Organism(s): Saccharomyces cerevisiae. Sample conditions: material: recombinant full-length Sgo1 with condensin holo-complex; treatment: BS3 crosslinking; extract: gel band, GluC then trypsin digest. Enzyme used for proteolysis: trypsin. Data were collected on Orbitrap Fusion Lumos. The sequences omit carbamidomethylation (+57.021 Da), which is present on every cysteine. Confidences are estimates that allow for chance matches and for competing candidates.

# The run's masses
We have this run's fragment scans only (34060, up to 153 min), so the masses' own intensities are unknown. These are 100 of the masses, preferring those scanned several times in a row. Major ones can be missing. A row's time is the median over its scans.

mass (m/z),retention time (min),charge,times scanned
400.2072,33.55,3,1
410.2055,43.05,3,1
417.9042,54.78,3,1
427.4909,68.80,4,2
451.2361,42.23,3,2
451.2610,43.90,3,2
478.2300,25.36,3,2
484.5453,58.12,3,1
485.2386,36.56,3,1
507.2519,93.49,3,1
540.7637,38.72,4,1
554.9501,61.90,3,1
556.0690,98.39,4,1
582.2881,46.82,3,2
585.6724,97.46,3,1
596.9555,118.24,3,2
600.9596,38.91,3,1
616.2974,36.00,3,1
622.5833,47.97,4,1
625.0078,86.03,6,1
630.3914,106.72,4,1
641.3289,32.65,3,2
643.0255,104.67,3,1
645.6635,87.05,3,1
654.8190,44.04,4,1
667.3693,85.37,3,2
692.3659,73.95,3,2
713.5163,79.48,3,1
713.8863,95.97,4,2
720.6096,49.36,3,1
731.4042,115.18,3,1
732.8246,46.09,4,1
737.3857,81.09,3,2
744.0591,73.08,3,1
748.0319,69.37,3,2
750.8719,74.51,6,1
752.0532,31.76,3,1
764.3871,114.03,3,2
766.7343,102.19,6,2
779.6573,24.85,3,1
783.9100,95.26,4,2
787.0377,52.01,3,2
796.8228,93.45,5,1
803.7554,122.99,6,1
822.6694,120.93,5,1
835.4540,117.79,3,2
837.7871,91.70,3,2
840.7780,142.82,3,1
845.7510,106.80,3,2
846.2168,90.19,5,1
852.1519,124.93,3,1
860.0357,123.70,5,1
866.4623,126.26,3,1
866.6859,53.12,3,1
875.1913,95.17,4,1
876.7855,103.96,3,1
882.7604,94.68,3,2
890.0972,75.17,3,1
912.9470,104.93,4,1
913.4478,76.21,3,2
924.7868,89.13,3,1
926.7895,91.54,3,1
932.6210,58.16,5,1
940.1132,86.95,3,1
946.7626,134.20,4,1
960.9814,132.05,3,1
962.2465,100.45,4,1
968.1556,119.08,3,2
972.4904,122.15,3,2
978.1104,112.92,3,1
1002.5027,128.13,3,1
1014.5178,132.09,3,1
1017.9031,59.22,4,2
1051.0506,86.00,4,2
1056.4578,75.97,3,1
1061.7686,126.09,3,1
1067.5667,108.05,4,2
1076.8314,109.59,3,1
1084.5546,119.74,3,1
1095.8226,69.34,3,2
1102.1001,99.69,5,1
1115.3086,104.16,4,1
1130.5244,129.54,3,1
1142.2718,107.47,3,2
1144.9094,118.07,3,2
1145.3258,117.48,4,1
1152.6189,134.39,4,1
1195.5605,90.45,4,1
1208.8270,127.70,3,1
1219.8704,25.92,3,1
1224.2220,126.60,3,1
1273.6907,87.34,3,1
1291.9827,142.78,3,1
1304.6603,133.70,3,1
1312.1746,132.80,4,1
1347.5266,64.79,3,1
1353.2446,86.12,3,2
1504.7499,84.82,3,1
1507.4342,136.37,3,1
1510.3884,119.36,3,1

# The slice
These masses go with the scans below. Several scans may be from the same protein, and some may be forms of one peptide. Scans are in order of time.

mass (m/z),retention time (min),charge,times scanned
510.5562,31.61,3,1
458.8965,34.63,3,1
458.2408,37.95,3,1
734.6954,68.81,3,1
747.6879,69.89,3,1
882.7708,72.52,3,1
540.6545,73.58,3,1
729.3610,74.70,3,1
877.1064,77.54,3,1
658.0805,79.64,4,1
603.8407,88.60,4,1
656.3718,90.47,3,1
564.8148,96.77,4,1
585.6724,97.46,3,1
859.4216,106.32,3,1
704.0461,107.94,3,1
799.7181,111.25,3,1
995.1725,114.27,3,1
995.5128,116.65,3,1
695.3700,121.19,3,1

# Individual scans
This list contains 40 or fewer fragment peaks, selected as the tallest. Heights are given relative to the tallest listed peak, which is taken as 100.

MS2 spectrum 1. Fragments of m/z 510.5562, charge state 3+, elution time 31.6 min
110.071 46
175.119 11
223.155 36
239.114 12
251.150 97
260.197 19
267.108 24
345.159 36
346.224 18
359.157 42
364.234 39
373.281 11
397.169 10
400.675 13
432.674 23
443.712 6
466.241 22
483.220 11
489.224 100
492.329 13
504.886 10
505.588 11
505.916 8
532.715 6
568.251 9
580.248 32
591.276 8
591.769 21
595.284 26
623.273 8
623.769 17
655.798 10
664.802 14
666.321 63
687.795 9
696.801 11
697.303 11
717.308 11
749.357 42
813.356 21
Putative peptide: HEQGAGHM(ox)AEGYAR
How sure: 99%
Other candidates: -
Marked peaks:
- y1 +R, 175.119
- y4 +GYA, 466.241
- y5 +E, 595.284
- y6 +A, 666.321
- y7 +M(ox), 813.356
- y11^2, 568.251
- y13^2 +EQ, 696.801
- b2 +HE, 267.108
- b6, 580.248
- b7 +H, 717.308
- b7^2, 359.157
- b8^2 +M(ox), 432.674
- b10^2 +AE, 532.715
- y7-CH4SO, 749.357
- y12-H2O^2, 623.273
- y12-NH3^2, 623.769
- y13-CH4SO^2, 664.802
- y13-H2O^2, 687.795
- a2, 239.114
- precursor-CH4SO^3, 489.224
- precursor-NH3^3, 504.886
- imm(H), 110.071
- y13^2 13C, 697.303

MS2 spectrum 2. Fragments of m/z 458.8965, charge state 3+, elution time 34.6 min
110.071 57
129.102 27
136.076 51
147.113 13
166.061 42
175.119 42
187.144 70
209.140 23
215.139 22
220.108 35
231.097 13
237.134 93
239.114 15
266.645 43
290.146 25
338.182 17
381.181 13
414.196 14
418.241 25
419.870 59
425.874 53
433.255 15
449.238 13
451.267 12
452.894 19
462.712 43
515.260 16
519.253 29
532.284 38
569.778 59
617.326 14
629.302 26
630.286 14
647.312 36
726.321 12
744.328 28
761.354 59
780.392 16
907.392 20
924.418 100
Putative peptide: VHTLYNDNKDR
How sure: 99%
Other candidates: -
Marked peaks:
- y1 +R, 175.119
- y2 +D, 290.146
- y3 +K, 418.241
- y4 +N, 532.284
- y4^2, 266.645
- y5 +D, 647.312
- y6 +N, 761.354
- y6^2, 381.181
- y7 +Y, 924.418
- y7^2, 462.712
- y8^2 +L, 519.253
- y9^2 +T, 569.778
- y10^3 +H, 425.874
- b2 +VH, 237.134
- b3 +T, 338.182
- b4 +L, 451.267
- y4-NH3, 515.260
- y5-H2O, 629.302
- y5-NH3, 630.286
- y6-NH3, 744.328
- y7-NH3, 907.392
- b4-H2O, 433.255
- a2, 209.140
- precursor-H2O^3, 452.894
- int(TL-CO), 187.144
- int(TL), 215.139
- int(HT), 239.114
- imm(H), 110.071
- imm(Y), 136.076

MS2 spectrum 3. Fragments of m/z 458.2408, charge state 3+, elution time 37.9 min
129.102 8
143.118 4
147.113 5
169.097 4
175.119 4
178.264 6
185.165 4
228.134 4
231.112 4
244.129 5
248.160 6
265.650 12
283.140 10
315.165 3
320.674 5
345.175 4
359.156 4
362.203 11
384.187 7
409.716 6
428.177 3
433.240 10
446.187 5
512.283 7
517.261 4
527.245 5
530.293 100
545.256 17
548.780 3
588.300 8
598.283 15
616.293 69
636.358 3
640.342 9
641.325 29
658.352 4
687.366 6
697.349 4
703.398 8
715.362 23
Putative peptide: KDDSVAVQPANTK
How sure: 99%
Other candidates: -
Marked peaks:
- y1 +K, 147.113
- y2 +T, 248.160
- y3 +N, 362.203
- y4 +A, 433.240
- y5 +P, 530.293
- y5^2, 265.650
- y6 +Q, 658.352
- b2 +KD, 244.129
- b3 +D, 359.156
- b4 +S, 446.187
- b5 +V, 545.256
- b6 +A, 616.293
- b7 +V, 715.362
- y1-H2O, 129.102
- y3-NH3, 345.175
- y5-H2O, 512.283
- y6-H2O, 640.342
- y6-NH3, 641.325
- y6-H2O^2, 320.674
- b4-H2O, 428.177
- b5-H2O, 527.245
- b6-H2O, 598.283
- b7-H2O, 697.349
- a5, 517.261
- a6, 588.300
- a7, 687.366
- int(PA), 169.097
- int(VQ), 228.134
- int(PAN), 283.140
- int(PANT), 384.187

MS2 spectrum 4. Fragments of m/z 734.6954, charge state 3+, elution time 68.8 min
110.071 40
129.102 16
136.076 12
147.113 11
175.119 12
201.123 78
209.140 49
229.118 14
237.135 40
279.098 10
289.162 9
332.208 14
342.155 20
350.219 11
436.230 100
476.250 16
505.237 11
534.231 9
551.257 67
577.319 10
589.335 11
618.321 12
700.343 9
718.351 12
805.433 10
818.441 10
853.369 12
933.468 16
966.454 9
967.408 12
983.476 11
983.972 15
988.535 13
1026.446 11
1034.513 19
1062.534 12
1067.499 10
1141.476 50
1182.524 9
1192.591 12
Putative peptide: HVIVTTGVGQHQM(ox)WAAQHW
How sure: 35%
Other candidates: -
Marked peaks:
- y2 +HW, 342.155
- y17^2, 983.476
- b2 +HV, 237.135
- b3 +I, 350.219
- b3-H2O, 332.208
- a2, 209.140
- imm(H), 110.071
- y17^2 13C, 983.972

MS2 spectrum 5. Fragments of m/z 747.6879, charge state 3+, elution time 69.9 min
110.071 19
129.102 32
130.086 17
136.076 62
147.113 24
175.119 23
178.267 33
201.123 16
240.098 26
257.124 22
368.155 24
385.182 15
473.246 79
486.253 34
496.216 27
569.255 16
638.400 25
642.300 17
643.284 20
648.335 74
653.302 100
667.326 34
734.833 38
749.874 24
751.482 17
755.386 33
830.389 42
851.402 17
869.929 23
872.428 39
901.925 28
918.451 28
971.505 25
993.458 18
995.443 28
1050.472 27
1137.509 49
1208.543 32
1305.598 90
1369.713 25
Putative peptide: QQQQFLYPASGYYGHPSNR
How sure: 99%
Other candidates: -
Marked peaks:
- y1 +R, 175.119
- y4 +PSN, 473.246
- y6 +GH, 667.326
- y7 +Y, 830.389
- y8 +Y, 993.458
- y9 +G, 1050.472
- y10 +S, 1137.509
- y10^2, 569.255
- y11 +A, 1208.543
- y12 +P, 1305.598
- y12^2, 653.302
- y13^2 +Y, 734.833
- b2 +QQ, 257.124
- b3 +Q, 385.182
- b2-NH3, 240.098
- b3-NH3, 368.155
- b4-NH3, 496.216
- b5-H2O, 642.300
- b5-NH3, 643.284
- b6-H2O, 755.386
- b7-H2O, 918.451
- imm(H), 110.071
- imm(Y), 136.076

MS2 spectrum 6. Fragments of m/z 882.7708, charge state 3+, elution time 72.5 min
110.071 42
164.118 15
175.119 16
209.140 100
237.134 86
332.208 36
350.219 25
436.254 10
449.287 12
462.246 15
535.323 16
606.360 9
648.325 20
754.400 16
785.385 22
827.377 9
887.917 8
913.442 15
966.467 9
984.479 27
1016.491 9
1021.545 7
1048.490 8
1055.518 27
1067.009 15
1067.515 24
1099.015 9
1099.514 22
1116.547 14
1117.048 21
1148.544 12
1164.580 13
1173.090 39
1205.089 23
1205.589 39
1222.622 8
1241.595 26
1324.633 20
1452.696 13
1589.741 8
Putative peptide: HVIVTTGVGQHQM(ox)WAAQHWTWR isolated at M+1
How sure: 99%
Other candidates: -
Marked peaks:
- y1 +R, 175.119
- y3 +TW, 462.246
- y4 +W, 648.325
- y5 +H, 785.385
- y6 +Q, 913.442
- y7 +A, 984.479
- y8 +A, 1055.518
- y9 +W, 1241.595
- y12^2 +HQM(ox), 827.377
- y17^2, 1048.490
- y18^2 +T, 1099.015
- y19^2 +V, 1148.544
- y20^2 +I, 1205.089
- b2 +HV, 237.134
- b3 +I, 350.219
- b4 +V, 449.287
- y7-H2O, 966.467
- y10-CH4SO, 1324.633
- y11-CH4SO, 1452.696
- y12-CH4SO, 1589.741
- y17-CH4SO^2, 1016.491
- y18-CH4SO^2, 1067.009
- y19-CH4SO^2, 1116.547
- y20-CH4SO^2, 1173.090
- b3-H2O, 332.208
- a2, 209.140
- imm(H), 110.071
- y18-CH4SO^2 13C, 1067.515
- y18^2 13C, 1099.514
- y19-CH4SO^2 13C, 1117.048
- y20^2 13C, 1205.589

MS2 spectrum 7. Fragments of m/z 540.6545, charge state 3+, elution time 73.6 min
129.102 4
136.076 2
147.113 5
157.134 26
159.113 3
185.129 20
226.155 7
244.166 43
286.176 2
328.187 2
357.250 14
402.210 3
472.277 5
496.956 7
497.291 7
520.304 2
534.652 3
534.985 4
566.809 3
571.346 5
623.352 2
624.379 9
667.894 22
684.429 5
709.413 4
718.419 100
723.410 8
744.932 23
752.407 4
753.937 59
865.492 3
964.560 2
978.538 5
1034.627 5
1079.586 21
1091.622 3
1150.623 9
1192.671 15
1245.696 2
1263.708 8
Putative peptide: IATSGRPGPVLVDLPK
How sure: 99%
Other candidates: -
Marked peaks:
- y1 +K, 147.113
- y2 +P, 244.166
- y3 +L, 357.250
- y4 +D, 472.277
- y5 +V, 571.346
- y6 +L, 684.429
- y10, 1034.627
- y12^2 +GR, 624.379
- y13^2 +S, 667.894
- y14^2 +T, 718.419
- y15^2 +A, 753.937
- b2 +IA, 185.129
- b3 +T, 286.176
- b13, 1263.708
- y1-H2O, 129.102
- y2-H2O, 226.155
- y14-H2O^2, 709.413
- y15-H2O^2, 744.932
- b13-H2O, 1245.696
- b13-H2O^2, 623.352
- a2, 157.134
- precursor-H2O^3, 534.652
- int(LVD), 328.187
- int(TSGR), 402.210
- precursor-H2O^3 13C, 534.985

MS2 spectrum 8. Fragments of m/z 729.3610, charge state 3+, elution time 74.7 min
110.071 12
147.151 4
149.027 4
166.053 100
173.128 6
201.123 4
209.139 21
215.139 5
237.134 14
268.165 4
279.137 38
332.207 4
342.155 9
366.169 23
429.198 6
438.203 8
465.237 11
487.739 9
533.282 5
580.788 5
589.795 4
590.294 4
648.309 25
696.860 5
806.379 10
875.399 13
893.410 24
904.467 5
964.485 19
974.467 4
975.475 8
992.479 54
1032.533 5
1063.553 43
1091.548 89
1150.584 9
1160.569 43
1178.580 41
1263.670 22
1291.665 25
Putative peptide: not identified

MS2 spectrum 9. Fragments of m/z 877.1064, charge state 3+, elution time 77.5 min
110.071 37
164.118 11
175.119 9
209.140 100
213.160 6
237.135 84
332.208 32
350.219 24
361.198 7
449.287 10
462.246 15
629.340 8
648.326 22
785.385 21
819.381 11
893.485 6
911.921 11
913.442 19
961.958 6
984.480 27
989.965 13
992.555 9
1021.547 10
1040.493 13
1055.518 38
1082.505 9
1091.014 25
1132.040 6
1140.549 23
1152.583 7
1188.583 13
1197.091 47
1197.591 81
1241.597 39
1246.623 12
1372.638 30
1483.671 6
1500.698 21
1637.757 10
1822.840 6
Putative peptide: HVIVTTGVGQHQMWAAQHWTWR
How sure: 99%
Other candidates: -
Marked peaks:
- y1 +R, 175.119
- y2 +W, 361.198
- y3 +T, 462.246
- y4 +W, 648.326
- y5 +H, 785.385
- y6 +Q, 913.442
- y7 +A, 984.480
- y8 +A, 1055.518
- y9 +W, 1241.597
- y10 +M, 1372.638
- y11 +Q, 1500.698
- y12 +H, 1637.757
- y12^2, 819.381
- y14 +GQ, 1822.840
- y14^2, 911.921
- y16^2 +GV, 989.965
- y17^2 +T, 1040.493
- y18^2 +T, 1091.014
- y19^2 +V, 1140.549
- y20^2 +I, 1197.091
- y21^2 +V, 1246.623
- b2 +HV, 237.135
- b3 +I, 350.219
- b4 +V, 449.287
- b10, 992.555
- b12^2 +HQ, 629.340
- y11-NH3, 1483.671
- y18-NH3^2, 1082.505
- y19-NH3^2, 1132.040
- y20-NH3^2, 1188.583
- b3-H2O, 332.208
- a2, 209.140
- int(VI), 213.160
- imm(H), 110.071
- y20^2 13C, 1197.591

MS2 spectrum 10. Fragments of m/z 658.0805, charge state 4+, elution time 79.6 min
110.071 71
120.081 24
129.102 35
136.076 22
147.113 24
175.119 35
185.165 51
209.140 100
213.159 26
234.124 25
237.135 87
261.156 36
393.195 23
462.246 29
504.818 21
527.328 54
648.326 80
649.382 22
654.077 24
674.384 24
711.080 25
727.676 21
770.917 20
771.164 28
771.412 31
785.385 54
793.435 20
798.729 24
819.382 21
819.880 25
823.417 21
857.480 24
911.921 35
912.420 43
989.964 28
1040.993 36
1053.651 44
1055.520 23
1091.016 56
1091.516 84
Same neutral mass as scan 9, at another charge, but 2 min later. Shared peaks include scan 9's y3, y4, y5, y8, y12^2, y14^2, y16^2 and y18^2.
Putative peptide: HVIVTTGVGQHQMWAAQHWTWR
How sure: 99%
Other candidates: -
Marked peaks:
- y1 +R, 175.119
- y3 +TW, 462.246
- y4 +W, 648.326
- y5 +H, 785.385
- y5^2, 393.195
- y8 +AAQ, 1055.520
- y12^2, 819.382
- y14^2 +GQ, 911.921
- y16^2 +GV, 989.964
- y18^2 +TT, 1091.016
- y18^3, 727.676
- b2 +HV, 237.135
- b15^2, 823.417
- a2, 209.140
- int(VI-CO), 185.165
- int(VI), 213.159
- imm(H), 110.071
- y12^2 13C, 819.880
- y14^2 13C, 912.420
- y18^2 13C, 1091.516

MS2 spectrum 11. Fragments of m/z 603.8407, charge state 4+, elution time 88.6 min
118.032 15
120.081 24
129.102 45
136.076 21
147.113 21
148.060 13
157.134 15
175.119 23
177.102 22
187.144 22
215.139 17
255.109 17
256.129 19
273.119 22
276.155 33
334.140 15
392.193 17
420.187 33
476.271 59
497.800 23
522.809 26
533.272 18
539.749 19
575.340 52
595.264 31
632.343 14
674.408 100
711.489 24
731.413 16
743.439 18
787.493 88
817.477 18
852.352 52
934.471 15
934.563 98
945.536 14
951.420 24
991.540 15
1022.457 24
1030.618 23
Putative peptide: GFEIIDALHEHPAVTAPVVLKR
How sure: 60%
Other candidates: -
Marked peaks:
- y1 +R, 175.119
- y6, 711.489
- b3 +GFE, 334.140
- a2, 177.102
- imm(F), 120.081

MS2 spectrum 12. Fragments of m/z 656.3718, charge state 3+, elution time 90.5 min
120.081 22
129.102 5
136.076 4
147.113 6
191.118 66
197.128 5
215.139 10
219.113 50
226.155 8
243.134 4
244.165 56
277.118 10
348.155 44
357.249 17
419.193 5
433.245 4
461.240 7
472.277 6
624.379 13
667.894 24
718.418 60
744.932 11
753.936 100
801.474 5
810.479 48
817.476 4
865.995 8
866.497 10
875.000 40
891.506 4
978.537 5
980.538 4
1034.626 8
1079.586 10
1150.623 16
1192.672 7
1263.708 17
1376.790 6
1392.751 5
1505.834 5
Against scan 7, the neutral mass is about 347.15 Da heavier. Shared peaks include that scan's y2, y3, y4, y10, y12^2, y13^2, y14^2 and y15^2.
Putative peptide: AFEIATSGRPGPVLVDLPK
How sure: 99%
Other candidates: -
Marked peaks:
- y1 +K, 147.113
- y2 +P, 244.165
- y3 +L, 357.249
- y4 +D, 472.277
- y10, 1034.626
- y12^2 +GR, 624.379
- y13^2 +S, 667.894
- y14^2 +T, 718.418
- y15^2 +A, 753.936
- y16^2 +I, 810.479
- y17^2 +E, 875.000
- b2 +AF, 219.113
- b3 +E, 348.155
- b4 +I, 461.240
- y1-H2O, 129.102
- y2-H2O, 226.155
- y15-H2O^2, 744.932
- y16-H2O^2, 801.474
- y17-H2O^2, 865.995
- a2, 191.118
- a4, 433.245
- int(PV), 197.128
- int(EI-CO), 215.139
- int(EI), 243.134
- int(FE), 277.118
- imm(F), 120.081
- y17-H2O^2 13C, 866.497

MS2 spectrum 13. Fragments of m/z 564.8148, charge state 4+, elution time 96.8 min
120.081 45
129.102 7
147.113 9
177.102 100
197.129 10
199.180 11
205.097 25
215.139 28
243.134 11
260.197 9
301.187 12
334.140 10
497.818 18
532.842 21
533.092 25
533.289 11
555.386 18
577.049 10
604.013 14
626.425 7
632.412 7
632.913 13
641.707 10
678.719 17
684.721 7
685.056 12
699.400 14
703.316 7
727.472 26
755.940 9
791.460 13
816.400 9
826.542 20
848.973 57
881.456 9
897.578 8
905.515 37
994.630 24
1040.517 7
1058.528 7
Putative peptide: GFEIIDALHEHPAVTAPVVLK
How sure: 99%
Other candidates: -
Marked peaks:
- y1 +K, 147.113
- y2 +L, 260.197
- y5 +PVV, 555.386
- y6 +A, 626.425
- y7 +T, 727.472
- y8 +V, 826.542
- y9 +A, 897.578
- y10 +P, 994.630
- y10^2, 497.818
- y13^2 +HEH, 699.400
- y14^2 +L, 755.940
- y15^2 +A, 791.460
- y16^2 +D, 848.973
- y17^2 +I, 905.515
- y17^3, 604.013
- y18^3 +I, 641.707
- y19^3 +E, 684.721
- b2 +GF, 205.097
- b3 +E, 334.140
- y1-H2O, 129.102
- a2, 177.102
- int(PV), 197.129
- int(EI-CO), 215.139
- int(EI), 243.134
- imm(F), 120.081
- y19^3 13C, 685.056

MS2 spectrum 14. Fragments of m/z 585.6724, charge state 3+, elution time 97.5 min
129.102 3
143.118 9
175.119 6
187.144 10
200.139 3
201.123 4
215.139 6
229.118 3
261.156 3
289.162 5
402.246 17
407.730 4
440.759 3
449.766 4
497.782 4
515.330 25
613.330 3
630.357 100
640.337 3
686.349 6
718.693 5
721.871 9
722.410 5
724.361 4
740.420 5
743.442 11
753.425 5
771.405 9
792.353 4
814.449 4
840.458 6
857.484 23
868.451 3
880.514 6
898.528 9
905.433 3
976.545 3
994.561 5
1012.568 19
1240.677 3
Putative peptide: unassigned

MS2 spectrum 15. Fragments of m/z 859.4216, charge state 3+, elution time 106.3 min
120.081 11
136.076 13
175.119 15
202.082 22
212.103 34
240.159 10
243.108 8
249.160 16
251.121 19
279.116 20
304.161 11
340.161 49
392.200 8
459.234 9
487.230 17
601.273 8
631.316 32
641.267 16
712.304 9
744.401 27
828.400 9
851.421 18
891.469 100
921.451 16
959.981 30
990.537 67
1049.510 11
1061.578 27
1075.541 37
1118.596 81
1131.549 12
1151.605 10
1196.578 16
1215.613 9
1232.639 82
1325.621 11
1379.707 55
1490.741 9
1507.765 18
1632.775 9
Putative peptide: SNIDDLPDFLNEKPTFTPLDER
How sure: 90%
Other candidates: -
Marked peaks:
- y1 +R, 175.119
- y2 +E, 304.161
- y9, 1075.541
- y16^2, 959.981
- y19^2 +DDL, 1131.549
- b2 +SN, 202.082
- imm(F), 120.081

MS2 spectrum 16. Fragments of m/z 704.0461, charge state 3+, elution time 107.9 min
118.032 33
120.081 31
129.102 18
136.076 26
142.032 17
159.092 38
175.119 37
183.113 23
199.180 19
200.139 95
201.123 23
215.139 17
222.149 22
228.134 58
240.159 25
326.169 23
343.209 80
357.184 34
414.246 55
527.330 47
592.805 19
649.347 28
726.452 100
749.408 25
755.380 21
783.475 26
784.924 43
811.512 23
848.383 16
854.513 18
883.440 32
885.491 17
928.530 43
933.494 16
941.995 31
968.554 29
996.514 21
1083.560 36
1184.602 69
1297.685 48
Putative peptide: NLNSLASIITSLQNHSIER
How sure: 99%
Other candidates: -
Marked peaks:
- y1 +R, 175.119
- y6, 755.380
- y7 +Q, 883.440
- y8 +L, 996.514
- y9 +S, 1083.560
- y10 +T, 1184.602
- y10^2, 592.805
- y11 +I, 1297.685
- y11^2, 649.347
- y13^2 +SI, 749.408
- y14^2 +A, 784.924
- y17^2 +NSL, 941.995
- b2 +NL, 228.134
- y17-NH3^2, 933.494
- a2, 200.139
- int(SL-H2O), 183.113
- int(SL), 201.123
- int(IT), 215.139

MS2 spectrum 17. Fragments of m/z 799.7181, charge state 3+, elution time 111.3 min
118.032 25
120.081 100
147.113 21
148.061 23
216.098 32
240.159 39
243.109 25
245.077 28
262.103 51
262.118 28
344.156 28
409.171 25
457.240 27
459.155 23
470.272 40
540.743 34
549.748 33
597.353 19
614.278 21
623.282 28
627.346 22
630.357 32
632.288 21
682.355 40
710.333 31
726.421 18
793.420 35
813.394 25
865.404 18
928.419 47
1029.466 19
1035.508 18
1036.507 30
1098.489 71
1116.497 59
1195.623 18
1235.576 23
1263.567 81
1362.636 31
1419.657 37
Putative peptide: LRAEPDMDTSFVGLTGGQIFNE
How sure: 99%
Other candidates: -
Marked peaks:
- y1 +E, 148.061
- y2 +N, 262.103
- y3 +F, 409.171
- y8, 865.404
- y10 +GL, 1035.508
- b4, 470.272
- b6 +PD, 682.355
- b7 +M, 813.394
- b8 +D, 928.419
- b9 +T, 1029.466
- b10 +S, 1116.497
- b11 +F, 1263.567
- b11^2, 632.288
- b12 +V, 1362.636
- b13 +G, 1419.657
- b13^2, 710.333
- y2-NH3, 245.077
- b10-H2O, 1098.489
- b10-H2O^2, 549.748
- b11-H2O^2, 623.282
- a11, 1235.576
- int(TGG), 216.098
- int(GGQ), 243.109
- int(FN), 262.118
- int(TGGQ), 344.156
- int(PDMD), 459.155
- imm(F), 120.081

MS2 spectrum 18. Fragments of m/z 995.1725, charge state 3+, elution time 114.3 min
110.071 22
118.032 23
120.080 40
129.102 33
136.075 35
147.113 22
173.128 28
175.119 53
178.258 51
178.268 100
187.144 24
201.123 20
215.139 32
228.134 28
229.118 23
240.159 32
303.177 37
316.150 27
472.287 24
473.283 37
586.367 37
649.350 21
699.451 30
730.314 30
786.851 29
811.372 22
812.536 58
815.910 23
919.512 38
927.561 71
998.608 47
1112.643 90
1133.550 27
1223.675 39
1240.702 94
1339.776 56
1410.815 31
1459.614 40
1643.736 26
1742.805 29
Putative peptide: SLDMLGMHGCATANLAVQNADLIIAVGAR isolated at M+1
How sure: 99%
Other candidates: -
Marked peaks:
- y1 +R, 175.119
- y3 +GA, 303.177
- y5 +AV, 473.283
- y6 +I, 586.367
- y7 +I, 699.451
- y8 +L, 812.536
- y9 +D, 927.561
- y10 +A, 998.608
- y11 +N, 1112.643
- y12 +Q, 1240.702
- y13 +V, 1339.776
- y14 +A, 1410.815
- b2 +SL, 201.123
- b3 +D, 316.150
- b14, 1459.614
- b14^2, 730.314
- b15^2 +L, 786.851
- b16 +A, 1643.736
- b17 +V, 1742.805
- y12-NH3, 1223.675
- a2, 173.128
- int(NL), 228.134
- int(LD), 229.118
- imm(H), 110.071

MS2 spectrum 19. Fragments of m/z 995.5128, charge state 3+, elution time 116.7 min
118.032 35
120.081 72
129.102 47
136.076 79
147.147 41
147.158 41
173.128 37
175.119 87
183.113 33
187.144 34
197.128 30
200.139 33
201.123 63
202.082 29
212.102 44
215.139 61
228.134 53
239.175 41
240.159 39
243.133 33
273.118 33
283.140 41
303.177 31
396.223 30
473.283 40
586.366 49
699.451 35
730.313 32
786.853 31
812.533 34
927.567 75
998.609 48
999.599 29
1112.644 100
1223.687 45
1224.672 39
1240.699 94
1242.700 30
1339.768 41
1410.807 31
Putative peptide: SLDMLGMHGCATANLAVQNADLIIAVGAR isolated at M+2
How sure: 90%
Other candidates: -
Marked peaks:
- y1 +R, 175.119
- y3 +GA, 303.177
- y5 +AV, 473.283
- y6 +I, 586.366
- y7 +I, 699.451
- y8 +L, 812.533
- y9 +D, 927.567
- y10 +A, 998.609
- y11 +N, 1112.644
- y12 +Q, 1240.699
- y13 +V, 1339.768
- y14 +A, 1410.807
- b2 +SL, 201.123
- b14^2, 730.313
- b15^2 +L, 786.853
- b2-H2O, 183.113
- a2, 173.128
- int(NL-CO), 200.139
- int(NL), 228.134

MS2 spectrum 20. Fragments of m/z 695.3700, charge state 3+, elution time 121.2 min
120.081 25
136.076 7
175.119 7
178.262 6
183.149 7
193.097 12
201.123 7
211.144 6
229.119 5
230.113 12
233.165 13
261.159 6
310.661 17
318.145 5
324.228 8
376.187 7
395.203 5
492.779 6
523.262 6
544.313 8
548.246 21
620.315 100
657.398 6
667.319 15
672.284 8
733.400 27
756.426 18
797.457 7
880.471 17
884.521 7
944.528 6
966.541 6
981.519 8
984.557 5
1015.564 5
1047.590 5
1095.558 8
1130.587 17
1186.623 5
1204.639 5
Putative peptide: GYPILIQGFNTFLPQGYR
How sure: 99%
Other candidates: -
Marked peaks:
- y1 +R, 175.119
- y3 +GY, 395.203
- y4 +Q, 523.262
- y5 +P, 620.315
- y5^2, 310.661
- y6 +L, 733.400
- y7 +F, 880.471
- y8 +T, 981.519
- y9 +N, 1095.558
- b3 +GYP, 318.145
- b5 +IL, 544.313
- b6 +I, 657.398
- b11, 1204.639
- b11-H2O, 1186.623
- a2, 193.097
- int(PI-CO), 183.149
- int(PI), 211.144
- int(FL-CO), 233.165
- int(FL), 261.159
- int(PIL), 324.228
- imm(F), 120.081
- imm(Y), 136.076

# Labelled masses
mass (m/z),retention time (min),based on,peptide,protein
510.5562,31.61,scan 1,HEQGAGHM(ox)AEGYAR,ILV2
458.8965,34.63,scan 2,VHTLYNDNKDR,BUD5
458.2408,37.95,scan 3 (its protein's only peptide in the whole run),KDDSVAVQPANTK,PBP4 (rests on one peptide)
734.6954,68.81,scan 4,HVIVTTGVGQHQM(ox)WAAQHW (only a guess),"ILV2, if the peptide is right"
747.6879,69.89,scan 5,QQQQFLYPASGYYGHPSNR,SIN3
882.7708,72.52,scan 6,HVIVTTGVGQHQM(ox)WAAQHWTWR isolated at M+1,ILV2
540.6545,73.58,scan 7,IATSGRPGPVLVDLPK,ILV2
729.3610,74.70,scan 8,unassigned,-
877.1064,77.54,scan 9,HVIVTTGVGQHQMWAAQHWTWR,ILV2
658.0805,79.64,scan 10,HVIVTTGVGQHQMWAAQHWTWR,ILV2
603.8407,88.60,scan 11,GFEIIDALHEHPAVTAPVVLKR (uncertain),"SIN3, if the peptide is right"
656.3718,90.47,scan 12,AFEIATSGRPGPVLVDLPK,ILV2
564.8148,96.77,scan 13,GFEIIDALHEHPAVTAPVVLK,SIN3
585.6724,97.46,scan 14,unassigned,-
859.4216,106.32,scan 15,SNIDDLPDFLNEKPTFTPLDER,HFI1
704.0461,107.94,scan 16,NLNSLASIITSLQNHSIER,BUD5
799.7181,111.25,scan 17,LRAEPDMDTSFVGLTGGQIFNE,ILV2
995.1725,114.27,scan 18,SLDMLGMHGCATANLAVQNADLIIAVGAR isolated at M+1,ILV2
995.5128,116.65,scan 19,SLDMLGMHGCATANLAVQNADLIIAVGAR isolated at M+2,ILV2
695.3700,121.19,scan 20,GYPILIQGFNTFLPQGYR,SIN3

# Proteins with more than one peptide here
- Scans 1, 6, 7, 9, 10, 12, 17, 18 and 19: 6 peptides of Acetolactate synthase catalytic subunit, mitochondrial (ILV2, P07342). These scans cover residues 79-100, 138-151, 233-251, 348-376 and 490-511 of its 687 residues. Scan 4 may belong here too.
- Scans 2 and 16: 2 peptides of Bud site selection protein 5 (BUD5, P25300). These scans cover residues 487-505 and 619-629 of its 642 residues.
- Scans 5, 13 and 20: 3 peptides of Transcriptional regulatory protein SIN3 (SIN3, P22579). These scans cover residues 272-289, 516-534 and 876-896 of its 1536 residues. Scan 11 may belong here too.